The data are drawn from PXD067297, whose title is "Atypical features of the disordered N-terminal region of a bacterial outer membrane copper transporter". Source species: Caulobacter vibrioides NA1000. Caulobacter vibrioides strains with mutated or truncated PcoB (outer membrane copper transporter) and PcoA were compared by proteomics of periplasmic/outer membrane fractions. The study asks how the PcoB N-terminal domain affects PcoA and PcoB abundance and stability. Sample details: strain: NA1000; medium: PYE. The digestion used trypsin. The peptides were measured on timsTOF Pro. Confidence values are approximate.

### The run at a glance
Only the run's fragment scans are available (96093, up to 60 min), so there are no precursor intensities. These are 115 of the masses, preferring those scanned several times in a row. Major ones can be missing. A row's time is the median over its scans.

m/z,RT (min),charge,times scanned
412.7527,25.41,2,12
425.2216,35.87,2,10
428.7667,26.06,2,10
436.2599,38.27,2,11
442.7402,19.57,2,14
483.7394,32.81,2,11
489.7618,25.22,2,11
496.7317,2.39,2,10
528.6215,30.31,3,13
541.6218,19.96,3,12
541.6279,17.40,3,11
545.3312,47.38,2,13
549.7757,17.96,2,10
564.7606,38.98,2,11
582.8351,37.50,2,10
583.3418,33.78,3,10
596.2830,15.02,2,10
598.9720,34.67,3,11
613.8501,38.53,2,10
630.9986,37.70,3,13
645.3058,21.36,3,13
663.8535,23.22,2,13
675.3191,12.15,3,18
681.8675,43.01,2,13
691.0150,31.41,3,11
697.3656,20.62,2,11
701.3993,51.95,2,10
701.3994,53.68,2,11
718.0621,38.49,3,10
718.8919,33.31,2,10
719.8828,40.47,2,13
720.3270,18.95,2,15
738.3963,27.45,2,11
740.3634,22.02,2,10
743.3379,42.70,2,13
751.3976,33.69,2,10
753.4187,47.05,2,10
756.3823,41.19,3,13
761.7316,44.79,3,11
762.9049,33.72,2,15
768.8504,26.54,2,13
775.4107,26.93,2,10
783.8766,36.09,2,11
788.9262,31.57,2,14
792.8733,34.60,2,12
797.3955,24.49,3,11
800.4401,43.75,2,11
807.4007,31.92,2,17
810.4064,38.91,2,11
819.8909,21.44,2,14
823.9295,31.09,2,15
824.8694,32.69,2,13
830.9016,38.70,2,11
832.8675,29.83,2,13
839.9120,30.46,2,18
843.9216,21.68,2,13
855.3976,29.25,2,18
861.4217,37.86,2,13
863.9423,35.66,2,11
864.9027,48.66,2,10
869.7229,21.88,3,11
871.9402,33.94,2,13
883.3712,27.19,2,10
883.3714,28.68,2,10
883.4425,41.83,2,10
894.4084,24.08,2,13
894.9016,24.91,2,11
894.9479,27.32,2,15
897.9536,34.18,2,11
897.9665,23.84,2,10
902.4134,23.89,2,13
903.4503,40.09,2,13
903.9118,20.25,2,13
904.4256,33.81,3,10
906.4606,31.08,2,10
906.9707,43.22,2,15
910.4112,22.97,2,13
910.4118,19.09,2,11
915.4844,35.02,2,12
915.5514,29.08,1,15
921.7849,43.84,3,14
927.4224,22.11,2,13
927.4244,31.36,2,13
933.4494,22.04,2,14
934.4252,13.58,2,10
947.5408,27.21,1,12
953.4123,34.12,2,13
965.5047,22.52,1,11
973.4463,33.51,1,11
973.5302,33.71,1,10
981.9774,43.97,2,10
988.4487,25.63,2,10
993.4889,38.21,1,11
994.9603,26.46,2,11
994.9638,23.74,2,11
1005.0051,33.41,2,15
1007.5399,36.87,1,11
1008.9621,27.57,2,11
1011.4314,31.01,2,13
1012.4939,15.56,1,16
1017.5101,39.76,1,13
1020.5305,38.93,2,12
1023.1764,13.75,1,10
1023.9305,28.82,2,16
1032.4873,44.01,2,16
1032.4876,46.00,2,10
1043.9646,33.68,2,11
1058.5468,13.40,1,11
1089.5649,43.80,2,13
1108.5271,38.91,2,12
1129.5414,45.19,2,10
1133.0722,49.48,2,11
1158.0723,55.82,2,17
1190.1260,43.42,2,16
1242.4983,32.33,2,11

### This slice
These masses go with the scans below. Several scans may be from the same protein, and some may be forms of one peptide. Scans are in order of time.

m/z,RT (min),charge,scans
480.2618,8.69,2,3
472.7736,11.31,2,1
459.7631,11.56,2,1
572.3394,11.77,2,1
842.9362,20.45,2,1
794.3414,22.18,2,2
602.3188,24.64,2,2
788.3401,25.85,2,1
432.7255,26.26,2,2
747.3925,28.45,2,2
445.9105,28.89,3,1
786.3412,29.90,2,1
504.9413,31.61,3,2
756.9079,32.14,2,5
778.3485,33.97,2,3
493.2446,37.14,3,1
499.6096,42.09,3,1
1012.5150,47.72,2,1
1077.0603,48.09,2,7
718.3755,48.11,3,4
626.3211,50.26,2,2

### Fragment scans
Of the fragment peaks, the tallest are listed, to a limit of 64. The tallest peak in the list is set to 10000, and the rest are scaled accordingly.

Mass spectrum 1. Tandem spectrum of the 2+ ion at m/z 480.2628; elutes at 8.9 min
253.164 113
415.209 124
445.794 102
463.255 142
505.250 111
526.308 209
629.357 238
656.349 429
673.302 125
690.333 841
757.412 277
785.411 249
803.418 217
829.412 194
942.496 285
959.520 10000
Ion assignments:
| m/z | ion |
|---|---|
| 505.250 | y4 |
| 690.333 | y6 +GQ |
| 526.308 | b5 |
| 785.411 | b7 +MQ |
| 673.302 | y6-NH3 |
| 829.412 | y7-NH3 |
| 415.209 | y7-NH3²⁺ |
| 253.164 | b2-NH3 |
| 757.412 | a7 |
| 959.520 | precursor |
ID: LRGQAMQR
Chance of being right: 0.90

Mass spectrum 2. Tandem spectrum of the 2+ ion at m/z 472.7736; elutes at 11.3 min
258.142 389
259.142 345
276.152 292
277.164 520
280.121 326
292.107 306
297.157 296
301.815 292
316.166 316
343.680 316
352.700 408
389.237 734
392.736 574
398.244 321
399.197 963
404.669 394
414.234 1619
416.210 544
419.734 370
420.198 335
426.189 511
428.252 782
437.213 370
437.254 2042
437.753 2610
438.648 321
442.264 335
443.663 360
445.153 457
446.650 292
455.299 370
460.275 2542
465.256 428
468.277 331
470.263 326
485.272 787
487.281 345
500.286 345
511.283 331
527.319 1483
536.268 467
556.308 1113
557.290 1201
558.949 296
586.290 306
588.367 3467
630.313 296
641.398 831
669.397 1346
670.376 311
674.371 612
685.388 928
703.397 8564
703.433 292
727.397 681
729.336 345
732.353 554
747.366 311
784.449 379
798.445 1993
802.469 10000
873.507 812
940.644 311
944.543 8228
Ion assignments:
| m/z | ion |
|---|---|
| 276.152 | y2 +EK |
| 389.237 | y3 +I |
| 460.275 | y4 +A |
| 588.367 | y5 +K |
| 703.397 | y6 +D |
| 802.469 | y7 +V |
| 873.507 | y8 +A |
| 437.254 | y8²⁺ |
| 485.272 | b5 |
| 556.308 | b6 +A |
| 669.397 | b7 +I |
| 798.445 | b8 +E |
| 258.142 | y2-H2O |
| 442.264 | y4-H2O |
| 685.388 | y6-H2O |
| 784.449 | y7-H2O |
| 392.736 | y7-H2O²⁺ |
| 428.252 | y8-H2O²⁺ |
| 641.398 | a7 |
| 944.543 | precursor |
| 414.234 | int AVDK |
ID: AAVDKAIEK
Chance of being right: 0.99

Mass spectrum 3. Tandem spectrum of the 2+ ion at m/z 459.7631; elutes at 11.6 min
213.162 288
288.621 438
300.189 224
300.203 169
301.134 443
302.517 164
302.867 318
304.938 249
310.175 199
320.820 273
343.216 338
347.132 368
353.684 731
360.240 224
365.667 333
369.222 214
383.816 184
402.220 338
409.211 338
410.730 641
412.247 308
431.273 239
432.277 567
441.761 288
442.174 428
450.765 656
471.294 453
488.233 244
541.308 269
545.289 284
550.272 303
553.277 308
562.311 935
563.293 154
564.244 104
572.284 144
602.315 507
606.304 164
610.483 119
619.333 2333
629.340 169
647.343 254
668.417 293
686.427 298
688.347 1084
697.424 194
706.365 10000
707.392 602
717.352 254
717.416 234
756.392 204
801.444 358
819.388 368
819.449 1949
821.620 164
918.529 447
Ion assignments:
| m/z | ion |
|---|---|
| 360.240 | y2 +K(+57.02)R |
| 431.273 | y3 +A |
| 562.311 | y4 +M |
| 619.333 | y5 +G |
| 310.175 | y5²⁺ |
| 706.365 | y6 +S |
| 353.684 | y6²⁺ |
| 819.449 | y7 +L |
| 213.162 | b2 +VL |
| 300.189 | b3 +S |
| 545.289 | y4-NH3 |
| 602.315 | y5-NH3 |
| 688.347 | y6-H2O |
| 801.444 | y7-H2O |
| 450.765 | precursor-H2O²⁺ |
ID: VLSGMAK(+57.02)R
Chance of being right: 0.75
Next best: other 0.25

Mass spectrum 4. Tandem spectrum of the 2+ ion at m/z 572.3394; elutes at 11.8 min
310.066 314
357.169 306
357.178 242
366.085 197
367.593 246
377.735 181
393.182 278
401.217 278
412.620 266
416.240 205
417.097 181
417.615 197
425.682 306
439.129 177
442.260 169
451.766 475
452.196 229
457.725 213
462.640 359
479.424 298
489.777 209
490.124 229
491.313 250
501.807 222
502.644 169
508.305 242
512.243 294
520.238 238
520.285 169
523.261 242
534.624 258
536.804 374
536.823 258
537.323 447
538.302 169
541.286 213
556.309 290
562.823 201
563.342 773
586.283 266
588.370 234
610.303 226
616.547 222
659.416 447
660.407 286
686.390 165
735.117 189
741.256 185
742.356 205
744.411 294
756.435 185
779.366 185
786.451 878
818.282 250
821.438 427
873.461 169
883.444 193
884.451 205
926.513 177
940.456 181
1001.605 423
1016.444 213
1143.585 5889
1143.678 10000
Against scan 2, this peptide measures about 199.13 Da heavier. The peaks in common include scan 2's b6. Moved by the same mass, divided by the ion's charge: that scan's y3 to 588.370 (y5 here), y4 to 659.416 (y6 here), y7 to 1001.605 (y9 here), y8²⁺ to 536.823 (y10²⁺ here).
Ion assignments:
| m/z | ion |
|---|---|
| 588.370 | y5 |
| 659.416 | y6 +A |
| 451.766 | y8²⁺ +DK |
| 1001.605 | y9 +V |
| 536.823 | y10²⁺ +A |
| 357.178 | b4 |
| 556.309 | b6 +KA |
| 926.513 | b9 +IEK |
| 538.302 | b6-H2O |
| 563.342 | precursor-H2O²⁺ |
| 1143.678 | precursor |
ID: AAVDKAIEKAK
Chance of being right: 0.90

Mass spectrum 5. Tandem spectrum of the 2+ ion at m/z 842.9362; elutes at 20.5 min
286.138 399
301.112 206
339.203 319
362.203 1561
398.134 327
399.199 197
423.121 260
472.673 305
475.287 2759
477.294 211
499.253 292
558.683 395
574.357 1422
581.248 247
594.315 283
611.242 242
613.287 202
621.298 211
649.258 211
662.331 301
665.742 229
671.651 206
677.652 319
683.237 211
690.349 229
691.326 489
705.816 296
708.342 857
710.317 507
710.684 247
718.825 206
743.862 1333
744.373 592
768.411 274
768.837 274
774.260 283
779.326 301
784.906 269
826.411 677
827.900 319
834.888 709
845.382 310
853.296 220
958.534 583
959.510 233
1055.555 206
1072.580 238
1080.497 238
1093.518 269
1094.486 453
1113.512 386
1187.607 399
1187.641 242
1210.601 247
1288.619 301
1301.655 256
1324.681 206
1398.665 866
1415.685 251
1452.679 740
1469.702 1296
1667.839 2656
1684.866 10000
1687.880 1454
Ion assignments:
| m/z | ion |
|---|---|
| 362.203 | y4 |
| 475.287 | y5 +I |
| 574.357 | y6 +V |
| 958.534 | y10 |
| 1072.580 | y11 +N |
| 1301.655 | y13 +DN |
| 1415.685 | y14 +N |
| 708.342 | y14²⁺ |
| 743.862 | y15²⁺ +A |
| 499.253 | b5 |
| 613.287 | b6 +N |
| 1210.601 | b12 |
| 1055.555 | y11-NH3 |
| 1398.665 | y14-NH3 |
| 1469.702 | y15-NH3 |
| 710.317 | b7-NH3 |
| 1093.518 | b11-H2O |
| 1094.486 | b11-NH3 |
| 1684.866 | precursor |
ID: VVANDNNNGNVVISGAK
Chance of being right: 0.99

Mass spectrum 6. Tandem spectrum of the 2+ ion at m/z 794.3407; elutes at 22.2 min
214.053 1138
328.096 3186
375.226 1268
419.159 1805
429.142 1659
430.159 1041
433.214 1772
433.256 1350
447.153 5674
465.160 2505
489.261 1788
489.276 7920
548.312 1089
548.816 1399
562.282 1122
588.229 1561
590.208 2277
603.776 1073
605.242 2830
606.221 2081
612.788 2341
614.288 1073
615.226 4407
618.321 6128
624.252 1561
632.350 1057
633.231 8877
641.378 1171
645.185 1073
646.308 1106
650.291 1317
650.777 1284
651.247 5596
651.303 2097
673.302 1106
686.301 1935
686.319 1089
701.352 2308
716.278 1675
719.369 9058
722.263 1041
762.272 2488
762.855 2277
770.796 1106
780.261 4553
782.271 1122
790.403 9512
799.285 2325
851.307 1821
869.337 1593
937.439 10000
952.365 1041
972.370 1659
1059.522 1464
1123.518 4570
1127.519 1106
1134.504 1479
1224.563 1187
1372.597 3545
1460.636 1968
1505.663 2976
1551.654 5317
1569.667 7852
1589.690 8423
Ion assignments:
| m/z | ion |
|---|---|
| 489.276 | y5 |
| 618.321 | y6 +E |
| 719.369 | y7 +T |
| 790.403 | y8 +A |
| 937.439 | y9 +M(+15.99) |
| 1123.518 | y10 +W |
| 1224.563 | y11 +T |
| 612.788 | y11²⁺ |
| 686.301 | y12²⁺ +M(+15.99) |
| 465.160 | b4 |
| 651.247 | b5 +W |
| 701.352 | y7-H2O |
| 1059.522 | y10-CH4SO |
| 603.776 | y11-H2O²⁺ |
| 447.153 | b4-H2O |
| 633.231 | b5-H2O |
| 780.261 | b6-H2O |
| 851.307 | b7-H2O |
| 952.365 | b8-H2O |
ID: ESM(+15.99)TWM(+15.99)ATEGGVTR
Chance of being right: 0.99

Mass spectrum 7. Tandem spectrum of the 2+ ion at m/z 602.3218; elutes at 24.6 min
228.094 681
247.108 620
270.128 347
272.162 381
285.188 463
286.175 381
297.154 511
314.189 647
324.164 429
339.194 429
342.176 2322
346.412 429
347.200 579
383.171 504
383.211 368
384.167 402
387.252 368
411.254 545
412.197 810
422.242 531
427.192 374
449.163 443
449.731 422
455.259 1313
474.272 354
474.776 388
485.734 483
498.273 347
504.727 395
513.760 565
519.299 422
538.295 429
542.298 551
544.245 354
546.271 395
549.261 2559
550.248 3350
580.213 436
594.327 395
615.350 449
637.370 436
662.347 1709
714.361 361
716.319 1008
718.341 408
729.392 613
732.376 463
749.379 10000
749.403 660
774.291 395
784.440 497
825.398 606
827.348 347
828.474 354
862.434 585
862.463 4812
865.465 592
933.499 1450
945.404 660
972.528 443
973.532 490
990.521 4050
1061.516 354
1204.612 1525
Ion assignments:
| m/z | ion |
|---|---|
| 347.200 | y3 +TAR |
| 549.261 | y5 +SD |
| 662.347 | y6 +L |
| 749.379 | y7 +S |
| 862.463 | y8 +I |
| 933.499 | y9 +A |
| 990.521 | y10 +G |
| 342.176 | b5 |
| 455.259 | b6 +I |
| 542.298 | b7 +S |
| 324.164 | b5-H2O |
| 637.370 | b8-H2O |
| 272.162 | int AIS |
ID: AAAGAISLSDTAR
Chance of being right: 0.99

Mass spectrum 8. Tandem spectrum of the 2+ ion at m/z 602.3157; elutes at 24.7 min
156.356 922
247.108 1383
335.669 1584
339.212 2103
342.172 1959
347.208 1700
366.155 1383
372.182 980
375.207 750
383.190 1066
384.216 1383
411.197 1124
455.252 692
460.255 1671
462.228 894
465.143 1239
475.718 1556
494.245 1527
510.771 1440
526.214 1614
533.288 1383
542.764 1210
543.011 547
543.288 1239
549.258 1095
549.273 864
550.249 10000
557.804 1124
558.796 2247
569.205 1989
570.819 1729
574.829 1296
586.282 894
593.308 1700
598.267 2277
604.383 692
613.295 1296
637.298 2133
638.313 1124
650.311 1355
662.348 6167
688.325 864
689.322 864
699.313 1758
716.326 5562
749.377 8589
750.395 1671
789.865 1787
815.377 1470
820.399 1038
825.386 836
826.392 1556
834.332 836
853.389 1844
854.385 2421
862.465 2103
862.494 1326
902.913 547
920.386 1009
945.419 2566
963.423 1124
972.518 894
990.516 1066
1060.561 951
Same precursor as scan 7 and at about the same time. Shared peaks include that scan's b5, y3, y5, y6, y7, y8 and y10.
Ion assignments:
| m/z | ion |
|---|---|
| 347.208 | y3 +TAR |
| 462.228 | y4 +D |
| 549.258 | y5 +S |
| 662.348 | y6 +L |
| 749.377 | y7 +S |
| 862.465 | y8 +I |
| 990.516 | y10 +GA |
| 342.172 | b5 |
| 972.518 | y10-H2O |
| 557.804 | y12-H2O²⁺ |
| 593.308 | precursor-H2O²⁺ |
ID: AAAGAISLSDTAR
Chance of being right: 0.90

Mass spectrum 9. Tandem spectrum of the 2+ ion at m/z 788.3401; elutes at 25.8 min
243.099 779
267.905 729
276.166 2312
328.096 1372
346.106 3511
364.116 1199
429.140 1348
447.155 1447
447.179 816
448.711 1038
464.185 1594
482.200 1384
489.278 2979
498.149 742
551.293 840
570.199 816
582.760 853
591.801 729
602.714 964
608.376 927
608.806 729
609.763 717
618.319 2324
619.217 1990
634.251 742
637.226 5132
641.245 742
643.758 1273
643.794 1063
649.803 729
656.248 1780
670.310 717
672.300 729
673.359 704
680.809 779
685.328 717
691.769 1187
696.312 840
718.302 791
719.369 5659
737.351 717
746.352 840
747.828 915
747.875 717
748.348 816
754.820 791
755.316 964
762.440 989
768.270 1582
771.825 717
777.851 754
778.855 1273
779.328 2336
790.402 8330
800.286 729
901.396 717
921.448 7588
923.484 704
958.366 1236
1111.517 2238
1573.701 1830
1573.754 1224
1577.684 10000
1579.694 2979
Relative to scan 6, this peptide measures about 12.00 Da lighter. Recurring here: scan 6's y5, y6, y7 and y8. Moved by the same mass: that scan's y10 to 1111.517.
Ion assignments:
| m/z | ion |
|---|---|
| 276.166 | y2 +TR |
| 489.278 | y5 +GGV |
| 618.319 | y6 +E |
| 719.369 | y7 +T |
| 790.402 | y8 +A |
| 921.448 | y9 +M |
| 1111.517 | y10 +W(+3.99) |
| 364.116 | b3 +ESM(+15.99) |
| 958.366 | b8 |
| 346.106 | b3-H2O |
| 447.155 | b4-H2O |
| 637.226 | b5-H2O |
| 768.270 | b6-H2O |
| 779.328 | precursor-H2O²⁺ |
ID: ESM(+15.99)TW(+3.99)MATEGGVTR
Chance of being right: 0.90

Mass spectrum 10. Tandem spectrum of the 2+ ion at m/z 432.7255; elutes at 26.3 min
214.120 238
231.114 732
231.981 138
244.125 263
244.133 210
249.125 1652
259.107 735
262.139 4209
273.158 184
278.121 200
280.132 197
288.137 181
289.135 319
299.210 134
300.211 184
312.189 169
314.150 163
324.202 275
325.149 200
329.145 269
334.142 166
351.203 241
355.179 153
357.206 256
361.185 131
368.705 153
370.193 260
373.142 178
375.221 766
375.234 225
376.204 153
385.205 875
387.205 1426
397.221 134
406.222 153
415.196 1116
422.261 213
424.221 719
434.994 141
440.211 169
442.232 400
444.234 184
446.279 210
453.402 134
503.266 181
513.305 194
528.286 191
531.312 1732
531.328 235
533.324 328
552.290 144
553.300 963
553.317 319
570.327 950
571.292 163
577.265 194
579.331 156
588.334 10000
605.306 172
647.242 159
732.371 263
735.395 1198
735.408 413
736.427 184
Ion assignments:
| m/z | ion |
|---|---|
| 262.139 | y2 +DK |
| 375.221 | y3 +I |
| 531.312 | y5 +VG |
| 588.334 | y6 +G |
| 735.408 | y7 +F |
| 334.142 | b3 +EFG |
| 244.133 | y2-H2O |
| 357.206 | y3-H2O |
| 513.305 | y5-H2O |
| 570.327 | y6-H2O |
| 259.107 | b2-H2O |
| 415.196 | b4-H2O |
| 249.125 | a2 |
| 424.221 | precursor-NH3²⁺ |
| 214.120 | int GVG |
| 361.185 | int FGVG |
| 385.205 | int VGID |
ID: EFGVGIDK
Chance of being right: 0.99

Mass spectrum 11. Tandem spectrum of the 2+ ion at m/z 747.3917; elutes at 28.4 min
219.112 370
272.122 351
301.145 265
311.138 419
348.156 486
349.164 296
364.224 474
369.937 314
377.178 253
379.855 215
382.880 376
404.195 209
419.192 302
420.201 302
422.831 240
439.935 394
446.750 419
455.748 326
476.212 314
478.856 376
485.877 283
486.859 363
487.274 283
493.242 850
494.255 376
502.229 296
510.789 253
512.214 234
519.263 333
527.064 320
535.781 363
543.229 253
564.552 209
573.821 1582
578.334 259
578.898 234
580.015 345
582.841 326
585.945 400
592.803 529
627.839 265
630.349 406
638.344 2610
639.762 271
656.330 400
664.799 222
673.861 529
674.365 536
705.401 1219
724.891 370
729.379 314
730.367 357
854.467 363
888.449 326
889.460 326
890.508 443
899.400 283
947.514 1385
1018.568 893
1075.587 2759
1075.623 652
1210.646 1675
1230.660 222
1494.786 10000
Ion assignments:
| m/z | ion |
|---|---|
| 493.242 | y5 |
| 705.401 | y7 +VL |
| 890.508 | y8 +K(+57.02) |
| 1018.568 | y10 +AG |
| 1075.587 | y11 +G |
| 573.821 | y12²⁺ +A |
| 638.344 | y13²⁺ +E |
| 673.861 | y14²⁺ +A |
| 219.112 | b2 +FA |
| 348.156 | b3 +E |
| 419.192 | b4 +A |
| 476.212 | b5 +G |
| 888.449 | b9 |
| 535.781 | b11-H2O²⁺ |
| 272.122 | int AEA |
| 674.365 | y14²⁺ 13C |
| 889.460 | b9 13C |
ID: FAEAGAGK(+57.02)VLSGMAK
Chance of being right: 0.70
Next best: other 0.30

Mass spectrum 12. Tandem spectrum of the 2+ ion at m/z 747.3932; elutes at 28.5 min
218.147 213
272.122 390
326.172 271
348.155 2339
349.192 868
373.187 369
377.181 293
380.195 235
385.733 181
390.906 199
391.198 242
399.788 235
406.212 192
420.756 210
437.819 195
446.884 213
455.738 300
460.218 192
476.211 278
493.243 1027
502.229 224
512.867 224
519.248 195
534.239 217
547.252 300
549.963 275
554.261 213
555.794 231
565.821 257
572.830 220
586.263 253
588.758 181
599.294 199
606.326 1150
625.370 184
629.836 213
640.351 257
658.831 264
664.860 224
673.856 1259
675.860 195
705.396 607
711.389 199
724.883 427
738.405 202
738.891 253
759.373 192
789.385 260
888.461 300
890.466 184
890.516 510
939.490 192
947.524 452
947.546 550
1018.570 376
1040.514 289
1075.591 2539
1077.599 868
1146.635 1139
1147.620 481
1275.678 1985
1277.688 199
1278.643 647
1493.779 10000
Ion assignments:
| m/z | ion |
|---|---|
| 218.147 | y2 +AK |
| 349.192 | y3 +M |
| 406.212 | y4 +G |
| 493.243 | y5 +S |
| 606.326 | y6 +L |
| 705.396 | y7 +V |
| 890.516 | y8 +K(+57.02) |
| 947.524 | y9 +G |
| 1018.570 | y10 +A |
| 1075.591 | y11 +G |
| 1146.635 | y12 +A |
| 1275.678 | y13 +E |
| 673.856 | y14²⁺ +A |
| 348.155 | b3 +FAE |
| 476.211 | b5 +AG |
| 547.252 | b6 +A |
| 789.385 | b8 +GK(+57.02) |
| 888.461 | b9 +V |
| 629.836 | y13-NH3²⁺ |
| 664.860 | y14-H2O²⁺ |
| 586.263 | b7-H2O |
| 738.891 | precursor-NH3²⁺ |
| 1493.779 | precursor |
| 272.122 | int AEA |
ID: FAEAGAGK(+57.02)VLSGMAK
Chance of being right: 0.90

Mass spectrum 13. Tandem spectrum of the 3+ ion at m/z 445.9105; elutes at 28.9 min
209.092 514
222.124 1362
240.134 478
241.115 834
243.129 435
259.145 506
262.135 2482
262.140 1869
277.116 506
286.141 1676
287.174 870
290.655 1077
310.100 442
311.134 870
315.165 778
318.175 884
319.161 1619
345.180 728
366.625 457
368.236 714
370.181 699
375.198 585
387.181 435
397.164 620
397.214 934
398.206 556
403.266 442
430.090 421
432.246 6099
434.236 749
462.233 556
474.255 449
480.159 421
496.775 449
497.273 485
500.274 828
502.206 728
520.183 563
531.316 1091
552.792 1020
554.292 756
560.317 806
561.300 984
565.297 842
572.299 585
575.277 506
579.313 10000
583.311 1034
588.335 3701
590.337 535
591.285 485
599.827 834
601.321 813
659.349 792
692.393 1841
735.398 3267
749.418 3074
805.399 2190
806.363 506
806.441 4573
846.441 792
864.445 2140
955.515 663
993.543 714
Compared with scan 10, this peptide measures about 471.27 Da heavier. Shared peaks include that scan's y2, y5, y6 and y7. Moved by the same mass: scan 10's b3 to 805.399 (b7 here).
Ion assignments:
| m/z | ion |
|---|---|
| 262.140 | y2 +DK |
| 432.246 | y4 +GI |
| 531.316 | y5 +V |
| 588.335 | y6 +G |
| 735.398 | y7 +F |
| 864.445 | y8 +E |
| 496.775 | y9²⁺ +K |
| 561.300 | y10²⁺ +E |
| 601.321 | b5 |
| 805.399 | b7 +FG |
| 846.441 | y8-H2O |
| 552.792 | y10-NH3²⁺ |
| 583.311 | b5-H2O |
| 286.141 | int GID |
| 462.233 | int KEFG |
| 500.274 | int LEKE |
| 497.273 | y9²⁺ 13C |
ID: TLEKEFGVGIDK
Chance of being right: 0.99

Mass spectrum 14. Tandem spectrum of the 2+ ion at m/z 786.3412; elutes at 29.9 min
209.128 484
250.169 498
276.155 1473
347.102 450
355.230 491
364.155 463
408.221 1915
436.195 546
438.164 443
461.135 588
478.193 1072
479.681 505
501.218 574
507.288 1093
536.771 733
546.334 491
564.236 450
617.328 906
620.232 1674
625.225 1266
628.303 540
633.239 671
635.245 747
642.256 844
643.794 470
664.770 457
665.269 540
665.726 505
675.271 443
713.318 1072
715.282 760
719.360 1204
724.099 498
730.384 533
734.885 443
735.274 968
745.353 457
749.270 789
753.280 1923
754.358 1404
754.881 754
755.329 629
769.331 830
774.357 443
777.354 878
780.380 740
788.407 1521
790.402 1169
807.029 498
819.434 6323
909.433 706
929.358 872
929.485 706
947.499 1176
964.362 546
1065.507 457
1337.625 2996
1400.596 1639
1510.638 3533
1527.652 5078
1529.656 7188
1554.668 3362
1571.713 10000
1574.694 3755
Ion assignments:
| m/z | ion |
|---|---|
| 719.360 | y7 |
| 790.402 | y8 +A |
| 635.245 | b5 |
| 713.318 | y13-NH3²⁺ |
| 777.354 | precursor-H2O²⁺ |
ID: ESMTWM(+15.99)ATEGGVTR
Chance of being right: 0.50
Next best: ESM(+15.99)TWMATEGGVTR 0.10; other 0.40
The fragments leave the site open.
Another precursor seems to contribute: FSQDM(+15.99)QPTNVFGGK (2+), giving y4 408.221, b4 478.193, b5 625.225, y8 819.434, y9 947.499

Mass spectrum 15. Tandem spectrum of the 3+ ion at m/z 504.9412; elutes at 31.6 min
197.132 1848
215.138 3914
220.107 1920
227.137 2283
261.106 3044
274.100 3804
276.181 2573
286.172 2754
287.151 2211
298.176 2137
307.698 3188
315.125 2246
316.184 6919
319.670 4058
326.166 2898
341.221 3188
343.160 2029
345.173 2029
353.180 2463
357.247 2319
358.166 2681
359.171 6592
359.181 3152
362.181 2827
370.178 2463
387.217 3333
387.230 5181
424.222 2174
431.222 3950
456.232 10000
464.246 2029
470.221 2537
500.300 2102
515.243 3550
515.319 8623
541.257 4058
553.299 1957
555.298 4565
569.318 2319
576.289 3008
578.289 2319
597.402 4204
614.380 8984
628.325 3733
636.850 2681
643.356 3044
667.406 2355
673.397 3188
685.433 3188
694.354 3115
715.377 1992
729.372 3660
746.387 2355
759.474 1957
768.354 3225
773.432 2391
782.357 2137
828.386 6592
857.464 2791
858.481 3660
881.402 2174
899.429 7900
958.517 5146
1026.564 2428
Ion assignments:
| m/z | ion |
|---|---|
| 614.380 | y6 |
| 307.698 | y6²⁺ |
| 685.433 | y7 +A |
| 553.299 | b6 |
| 828.386 | b9 +GAM(+15.99) |
| 899.429 | b10 +A |
| 227.137 | y2-NH3 |
| 667.406 | y7-H2O |
| 881.402 | b10-H2O |
ID: AVPVGEGAM(+15.99)ASLIGPK
Chance of being right: 0.60
Next best: other 0.40

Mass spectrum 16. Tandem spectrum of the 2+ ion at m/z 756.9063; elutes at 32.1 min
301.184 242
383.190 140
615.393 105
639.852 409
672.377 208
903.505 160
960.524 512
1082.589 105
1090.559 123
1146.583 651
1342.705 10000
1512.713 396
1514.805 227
Ion assignments:
| m/z | ion |
|---|---|
| 301.184 | y3 +GPK |
| 903.505 | y9 |
| 960.524 | y10 +G |
| 1146.583 | y12 +GE |
| 1342.705 | y14 +PV |
| 1082.589 | y12-CH4SO |
| 383.190 | int PVGE |
ID: AVPVGEGAM(+15.99)ASLIGPK
Chance of being right: 0.90

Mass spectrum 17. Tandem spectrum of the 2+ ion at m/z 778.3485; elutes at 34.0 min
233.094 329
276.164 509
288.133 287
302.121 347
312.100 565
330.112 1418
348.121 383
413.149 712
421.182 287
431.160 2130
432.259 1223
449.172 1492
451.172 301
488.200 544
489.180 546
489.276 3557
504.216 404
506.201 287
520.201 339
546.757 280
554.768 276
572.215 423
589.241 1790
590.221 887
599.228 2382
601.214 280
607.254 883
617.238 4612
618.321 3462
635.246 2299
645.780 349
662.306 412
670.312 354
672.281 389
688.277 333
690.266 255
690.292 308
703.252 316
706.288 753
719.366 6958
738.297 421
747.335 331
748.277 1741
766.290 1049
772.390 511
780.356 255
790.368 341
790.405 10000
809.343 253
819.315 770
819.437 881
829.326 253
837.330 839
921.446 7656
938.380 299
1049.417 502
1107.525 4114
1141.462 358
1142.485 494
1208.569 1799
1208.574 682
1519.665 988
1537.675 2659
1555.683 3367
Relative to scan 6, the neutral mass is about 31.98 Da lighter. Shared peaks include scan 6's y5, y6, y7 and y8. Moved by the same mass, divided by the ion's charge: that scan's y12²⁺ to 670.312.
Ion assignments:
| m/z | ion |
|---|---|
| 276.164 | y2 +TR |
| 432.259 | y4 +GV |
| 489.276 | y5 +G |
| 618.321 | y6 +E |
| 719.366 | y7 +T |
| 790.405 | y8 +A |
| 921.446 | y9 +M |
| 1107.525 | y10 +W |
| 1208.574 | y11 +T |
| 670.312 | y12²⁺ +M |
| 348.121 | b3 +ESM |
| 449.172 | b4 +T |
| 635.246 | b5 +W |
| 766.290 | b6 +M |
| 837.330 | b7 +A |
| 938.380 | b8 +T |
| 772.390 | y8-H2O |
| 330.112 | b3-H2O |
| 431.160 | b4-H2O |
| 617.238 | b5-H2O |
| 748.277 | b6-H2O |
| 819.315 | b7-H2O |
| 1049.417 | b9-H2O |
| 607.254 | a5 |
| 738.297 | a6 |
| 1555.683 | precursor |
| 233.094 | int MT |
| 288.133 | int TW |
ID: ESMTWMATEGGVTR
Chance of being right: 0.99

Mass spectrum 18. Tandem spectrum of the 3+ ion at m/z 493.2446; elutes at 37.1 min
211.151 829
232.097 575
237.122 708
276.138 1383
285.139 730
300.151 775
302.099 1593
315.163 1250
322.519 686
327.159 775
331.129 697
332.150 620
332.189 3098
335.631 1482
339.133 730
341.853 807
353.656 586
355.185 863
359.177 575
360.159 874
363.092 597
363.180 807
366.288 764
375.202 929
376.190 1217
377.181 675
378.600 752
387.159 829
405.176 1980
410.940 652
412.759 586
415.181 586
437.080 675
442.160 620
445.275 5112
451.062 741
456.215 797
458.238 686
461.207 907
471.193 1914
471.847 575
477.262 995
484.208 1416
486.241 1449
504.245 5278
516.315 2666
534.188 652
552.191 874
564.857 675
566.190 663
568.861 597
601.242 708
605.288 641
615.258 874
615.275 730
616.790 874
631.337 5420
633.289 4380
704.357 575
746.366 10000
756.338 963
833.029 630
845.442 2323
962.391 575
Ion assignments:
| m/z | ion |
|---|---|
| 332.189 | y3 +GQK |
| 445.275 | y4 +L |
| 516.315 | y5 +A |
| 631.337 | y6 +D |
| 746.366 | y7 +D |
| 845.442 | y8 +V |
| 376.190 | b3 +EVF |
| 504.245 | b4 +Q |
| 633.289 | b5 +E |
| 962.391 | b8 +VDD |
| 315.163 | y3-NH3 |
| 616.790 | y11-NH3²⁺ |
| 486.241 | b4-H2O |
| 615.275 | b5-H2O |
| 605.288 | a5 |
| 302.099 | int DDA |
| 375.202 | int VFQ |
| 405.176 | int FQE |
| 415.181 | int DDAL |
ID: EVFQEVDDALGQK
Chance of being right: 0.99

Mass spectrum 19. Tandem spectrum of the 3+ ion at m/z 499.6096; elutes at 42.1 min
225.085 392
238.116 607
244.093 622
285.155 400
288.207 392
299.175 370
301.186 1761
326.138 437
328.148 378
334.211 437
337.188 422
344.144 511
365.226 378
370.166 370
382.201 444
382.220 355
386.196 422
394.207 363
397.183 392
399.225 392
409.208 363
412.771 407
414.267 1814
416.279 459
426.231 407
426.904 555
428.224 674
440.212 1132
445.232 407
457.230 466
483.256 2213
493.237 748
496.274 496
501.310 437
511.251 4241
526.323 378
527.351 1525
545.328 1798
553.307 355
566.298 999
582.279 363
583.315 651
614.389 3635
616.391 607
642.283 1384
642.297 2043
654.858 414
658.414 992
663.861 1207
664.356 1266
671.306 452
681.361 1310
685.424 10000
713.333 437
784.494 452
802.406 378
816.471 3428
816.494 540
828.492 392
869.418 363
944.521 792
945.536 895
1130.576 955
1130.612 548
Against scan 16, the neutral mass is about 15.99 Da lighter. Shared peaks include that scan's y3. Shifted by that mass: scan 16's y10 to 944.521, y12 to 1130.576.
Ion assignments:
| m/z | ion |
|---|---|
| 301.186 | y3 +GPK |
| 414.267 | y4 +I |
| 527.351 | y5 +L |
| 614.389 | y6 +S |
| 685.424 | y7 +A |
| 816.471 | y8 +M |
| 944.521 | y10 +GA |
| 1130.576 | y12 +GE |
| 663.861 | y14²⁺ +PV |
| 553.307 | b6 |
| 681.361 | b8 +GA |
| 334.211 | y7-H2O²⁺ |
| 654.858 | y14-H2O²⁺ |
| 244.093 | int GEG |
| 440.212 | int PVGEG |
| 511.251 | int PVGEGA |
ID: AVPVGEGAMASLIGPK
Chance of being right: 0.99

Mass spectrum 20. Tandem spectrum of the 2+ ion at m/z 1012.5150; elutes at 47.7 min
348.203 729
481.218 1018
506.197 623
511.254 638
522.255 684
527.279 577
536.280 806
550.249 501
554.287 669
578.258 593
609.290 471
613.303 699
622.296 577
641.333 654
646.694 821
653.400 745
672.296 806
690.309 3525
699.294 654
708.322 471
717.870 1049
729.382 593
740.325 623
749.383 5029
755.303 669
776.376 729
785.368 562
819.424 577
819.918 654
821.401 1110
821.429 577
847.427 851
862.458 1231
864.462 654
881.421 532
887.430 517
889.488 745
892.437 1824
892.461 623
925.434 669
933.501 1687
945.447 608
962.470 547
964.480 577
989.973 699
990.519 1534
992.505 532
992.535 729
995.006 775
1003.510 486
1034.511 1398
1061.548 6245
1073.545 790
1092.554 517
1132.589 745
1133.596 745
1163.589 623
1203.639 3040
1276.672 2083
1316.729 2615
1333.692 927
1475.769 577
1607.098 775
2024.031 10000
Relative to scan 7, this peptide measures about 820.39 Da heavier. Shared peaks include that scan's y7, y8, y9 and y10.
Ion assignments:
| m/z | ion |
|---|---|
| 749.383 | y7 |
| 862.458 | y8 +I |
| 933.501 | y9 +A |
| 990.519 | y10 +G |
| 1061.548 | y11 +A |
| 1132.589 | y12 +A |
| 1203.639 | y13 +A |
| 1316.729 | y14 +L |
| 819.424 | y17²⁺ +YSA |
| 550.249 | b5 |
| 708.322 | b7 +SA |
| 821.401 | b8 +L |
| 892.437 | b9 +A |
| 1034.511 | b11 +AA |
| 1475.769 | b16 |
| 729.382 | y16-NH3²⁺ |
| 690.309 | b7-H2O |
| 522.255 | a5 |
| 1003.510 | precursor-H2O²⁺ |
| 2024.031 | precursor |
| 819.918 | y17²⁺ 13C |
| 1133.596 | y12 13C |
ID: SLGEYSALAAAGAISLSDTAR
Chance of being right: 0.99

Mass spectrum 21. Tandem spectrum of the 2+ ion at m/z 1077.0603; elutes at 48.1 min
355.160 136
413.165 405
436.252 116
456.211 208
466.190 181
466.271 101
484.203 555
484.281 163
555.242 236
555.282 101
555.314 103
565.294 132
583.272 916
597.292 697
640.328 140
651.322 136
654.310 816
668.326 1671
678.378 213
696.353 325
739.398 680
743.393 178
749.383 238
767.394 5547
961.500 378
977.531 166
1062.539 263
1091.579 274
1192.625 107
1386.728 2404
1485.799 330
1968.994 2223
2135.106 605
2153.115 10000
Ion assignments:
| m/z | ion |
|---|---|
| 436.252 | y4 |
| 565.294 | y5 +E |
| 678.378 | y6 +L |
| 961.500 | y9 +PAD |
| 1062.539 | y10 +T |
| 1386.728 | y13 +PLN |
| 1485.799 | y14 +V |
| 743.393 | y14²⁺ |
| 1968.994 | y19 |
| 597.292 | b6 |
| 668.326 | b7 +A |
| 767.394 | b8 +V |
| 977.531 | b10 +PL |
| 1091.579 | b11 +N |
| 1192.625 | b12 +T |
| 749.383 | b8-H2O |
| 640.328 | a7 |
| 739.398 | a8 |
| 2153.115 | precursor |
| 355.160 | int APDA |
| 413.165 | int PDAE |
| 484.203 | int PDAEA |
| 583.272 | int PDAEAV |
ID: IAPDAEAVPLNTPADLEAFAK
Chance of being right: 0.99

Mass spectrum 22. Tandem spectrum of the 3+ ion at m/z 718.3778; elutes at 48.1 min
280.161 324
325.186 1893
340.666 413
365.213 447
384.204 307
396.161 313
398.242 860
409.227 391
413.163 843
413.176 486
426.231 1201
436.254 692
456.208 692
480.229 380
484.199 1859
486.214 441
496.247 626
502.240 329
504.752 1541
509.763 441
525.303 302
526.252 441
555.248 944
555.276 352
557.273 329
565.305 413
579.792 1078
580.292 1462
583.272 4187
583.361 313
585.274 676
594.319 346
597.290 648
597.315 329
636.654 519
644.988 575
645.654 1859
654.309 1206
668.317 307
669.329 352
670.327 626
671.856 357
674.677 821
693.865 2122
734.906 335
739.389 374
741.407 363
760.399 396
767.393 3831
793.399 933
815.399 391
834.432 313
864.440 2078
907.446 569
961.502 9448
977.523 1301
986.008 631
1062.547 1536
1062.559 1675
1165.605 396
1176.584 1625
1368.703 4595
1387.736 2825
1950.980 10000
The same neutral mass as scan 21, in a different charge state and at about the same time. The peaks in common include that scan's b6, b7, b8, b10, y4, y5, y9 and y10.
Ion assignments:
| m/z | ion |
|---|---|
| 365.213 | y3 +FAK |
| 436.254 | y4 +A |
| 565.305 | y5 +E |
| 793.399 | y7 +DL |
| 961.502 | y9 +PA |
| 1062.547 | y10 +T |
| 1176.584 | y11 +N |
| 693.865 | y13²⁺ +PL |
| 597.290 | b6 |
| 668.317 | b7 +A |
| 767.393 | b8 +V |
| 864.440 | b9 +P |
| 977.523 | b10 +L |
| 579.792 | y11-H2O²⁺ |
| 580.292 | y11-NH3²⁺ |
| 1368.703 | y13-H2O |
| 834.432 | y16-H2O²⁺ |
| 1950.980 | y19-H2O |
| 325.186 | int PLN |
| 413.163 | int PDAE |
| 426.231 | int PLNT |
| 484.199 | int PDAEA |
| 526.252 | int PADLE |
| 583.272 | int PDAEAV |
| 594.319 | int PLNTPA |
ID: IAPDAEAVPLNTPADLEAFAK
Chance of being right: 0.99

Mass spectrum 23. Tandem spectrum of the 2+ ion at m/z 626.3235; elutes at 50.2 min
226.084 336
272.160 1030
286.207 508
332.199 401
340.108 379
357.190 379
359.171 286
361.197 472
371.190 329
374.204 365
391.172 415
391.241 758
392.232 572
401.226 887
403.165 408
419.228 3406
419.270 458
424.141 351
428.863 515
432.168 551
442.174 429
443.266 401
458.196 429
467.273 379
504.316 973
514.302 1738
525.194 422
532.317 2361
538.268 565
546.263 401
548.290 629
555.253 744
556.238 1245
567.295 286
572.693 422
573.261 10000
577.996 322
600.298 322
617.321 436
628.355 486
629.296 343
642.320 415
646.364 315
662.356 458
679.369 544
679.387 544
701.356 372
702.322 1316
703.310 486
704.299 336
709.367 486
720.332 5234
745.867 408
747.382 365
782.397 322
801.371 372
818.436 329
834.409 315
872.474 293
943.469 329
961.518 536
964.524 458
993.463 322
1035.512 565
Ion assignments:
| m/z | ion |
|---|---|
| 573.261 | y6 |
| 720.332 | y7 +F |
| 272.160 | b3 +SIA |
| 419.228 | b4 +F |
| 532.317 | b5 +I |
| 679.387 | b6 +F |
| 961.518 | b9 +PGQ |
| 458.196 | y5-H2O |
| 555.253 | y6-H2O |
| 556.238 | y6-NH3 |
| 702.322 | y7-H2O |
| 703.310 | y7-NH3 |
| 401.226 | b4-H2O |
| 514.302 | b5-H2O |
| 504.316 | a5 |
| 617.321 | precursor-H2O²⁺ |
| 332.199 | int IAF |
ID: SIAFIFPGQGSQ
Chance of being right: 0.90

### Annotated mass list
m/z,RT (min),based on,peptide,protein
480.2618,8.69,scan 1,LRGQAMQR,Malonyl CoA-acyl carrier protein transacylase (A0A0H3C853)
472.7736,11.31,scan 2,AAVDKAIEK,Malonyl CoA-acyl carrier protein transacylase (A0A0H3C853)
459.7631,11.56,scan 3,VLSGMAK(+57.02)R (uncertain),"Malonyl CoA-acyl carrier protein transacylase (A0A0H3C853), if the peptide is right"
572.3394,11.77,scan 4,AAVDKAIEKAK,Malonyl CoA-acyl carrier protein transacylase (A0A0H3C853)
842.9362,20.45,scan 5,VVANDNNNGNVVISGAK,Malonyl CoA-acyl carrier protein transacylase (A0A0H3C853)
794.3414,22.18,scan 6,ESM(+15.99)TWM(+15.99)ATEGGVTR,Malonyl CoA-acyl carrier protein transacylase (A0A0H3C853)
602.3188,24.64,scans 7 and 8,AAAGAISLSDTAR,Malonyl CoA-acyl carrier protein transacylase (A0A0H3C853)
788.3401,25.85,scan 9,ESM(+15.99)TW(+3.99)MATEGGVTR,Malonyl CoA-acyl carrier protein transacylase (A0A0H3C853)
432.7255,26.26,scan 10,EFGVGIDK,Malonyl CoA-acyl carrier protein transacylase (A0A0H3C853)
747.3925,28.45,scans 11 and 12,FAEAGAGK(+57.02)VLSGMAK,Malonyl CoA-acyl carrier protein transacylase (A0A0H3C853)
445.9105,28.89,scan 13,TLEKEFGVGIDK,Malonyl CoA-acyl carrier protein transacylase (A0A0H3C853)
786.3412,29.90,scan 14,ESMTWM(+15.99)ATEGGVTR (only a guess),"Malonyl CoA-acyl carrier protein transacylase (A0A0H3C853), if the peptide is right"
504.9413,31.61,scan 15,AVPVGEGAM(+15.99)ASLIGPK (uncertain),"Malonyl CoA-acyl carrier protein transacylase (A0A0H3C853), if the peptide is right"
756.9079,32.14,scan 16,AVPVGEGAM(+15.99)ASLIGPK,Malonyl CoA-acyl carrier protein transacylase (A0A0H3C853)
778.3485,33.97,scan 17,ESMTWMATEGGVTR,Malonyl CoA-acyl carrier protein transacylase (A0A0H3C853)
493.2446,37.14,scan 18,EVFQEVDDALGQK,Malonyl CoA-acyl carrier protein transacylase (A0A0H3C853)
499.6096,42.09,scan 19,AVPVGEGAMASLIGPK,Malonyl CoA-acyl carrier protein transacylase (A0A0H3C853)
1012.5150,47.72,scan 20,SLGEYSALAAAGAISLSDTAR,Malonyl CoA-acyl carrier protein transacylase (A0A0H3C853)
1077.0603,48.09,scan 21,IAPDAEAVPLNTPADLEAFAK,Malonyl CoA-acyl carrier protein transacylase (A0A0H3C853)
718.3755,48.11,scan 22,IAPDAEAVPLNTPADLEAFAK,Malonyl CoA-acyl carrier protein transacylase (A0A0H3C853)
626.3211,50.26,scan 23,SIAFIFPGQGSQ,Malonyl CoA-acyl carrier protein transacylase (A0A0H3C853)

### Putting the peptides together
- Scans 1, 2, 4, 5, 6, 7, 8, 9, 10, 12, 13, 16, 17, 18, 19, 20, 21, 22 and 23: 14 peptides of Malonyl CoA-acyl carrier protein transacylase (CCNA_01746, A0A0H3C853). These scans cover residues 2-13, 30-42, 75-86, 94-114, 118-141, 161-188, 262-290 and 292-312 of its 314 residues. Scans 3, 11, 14 and 15 may belong here too.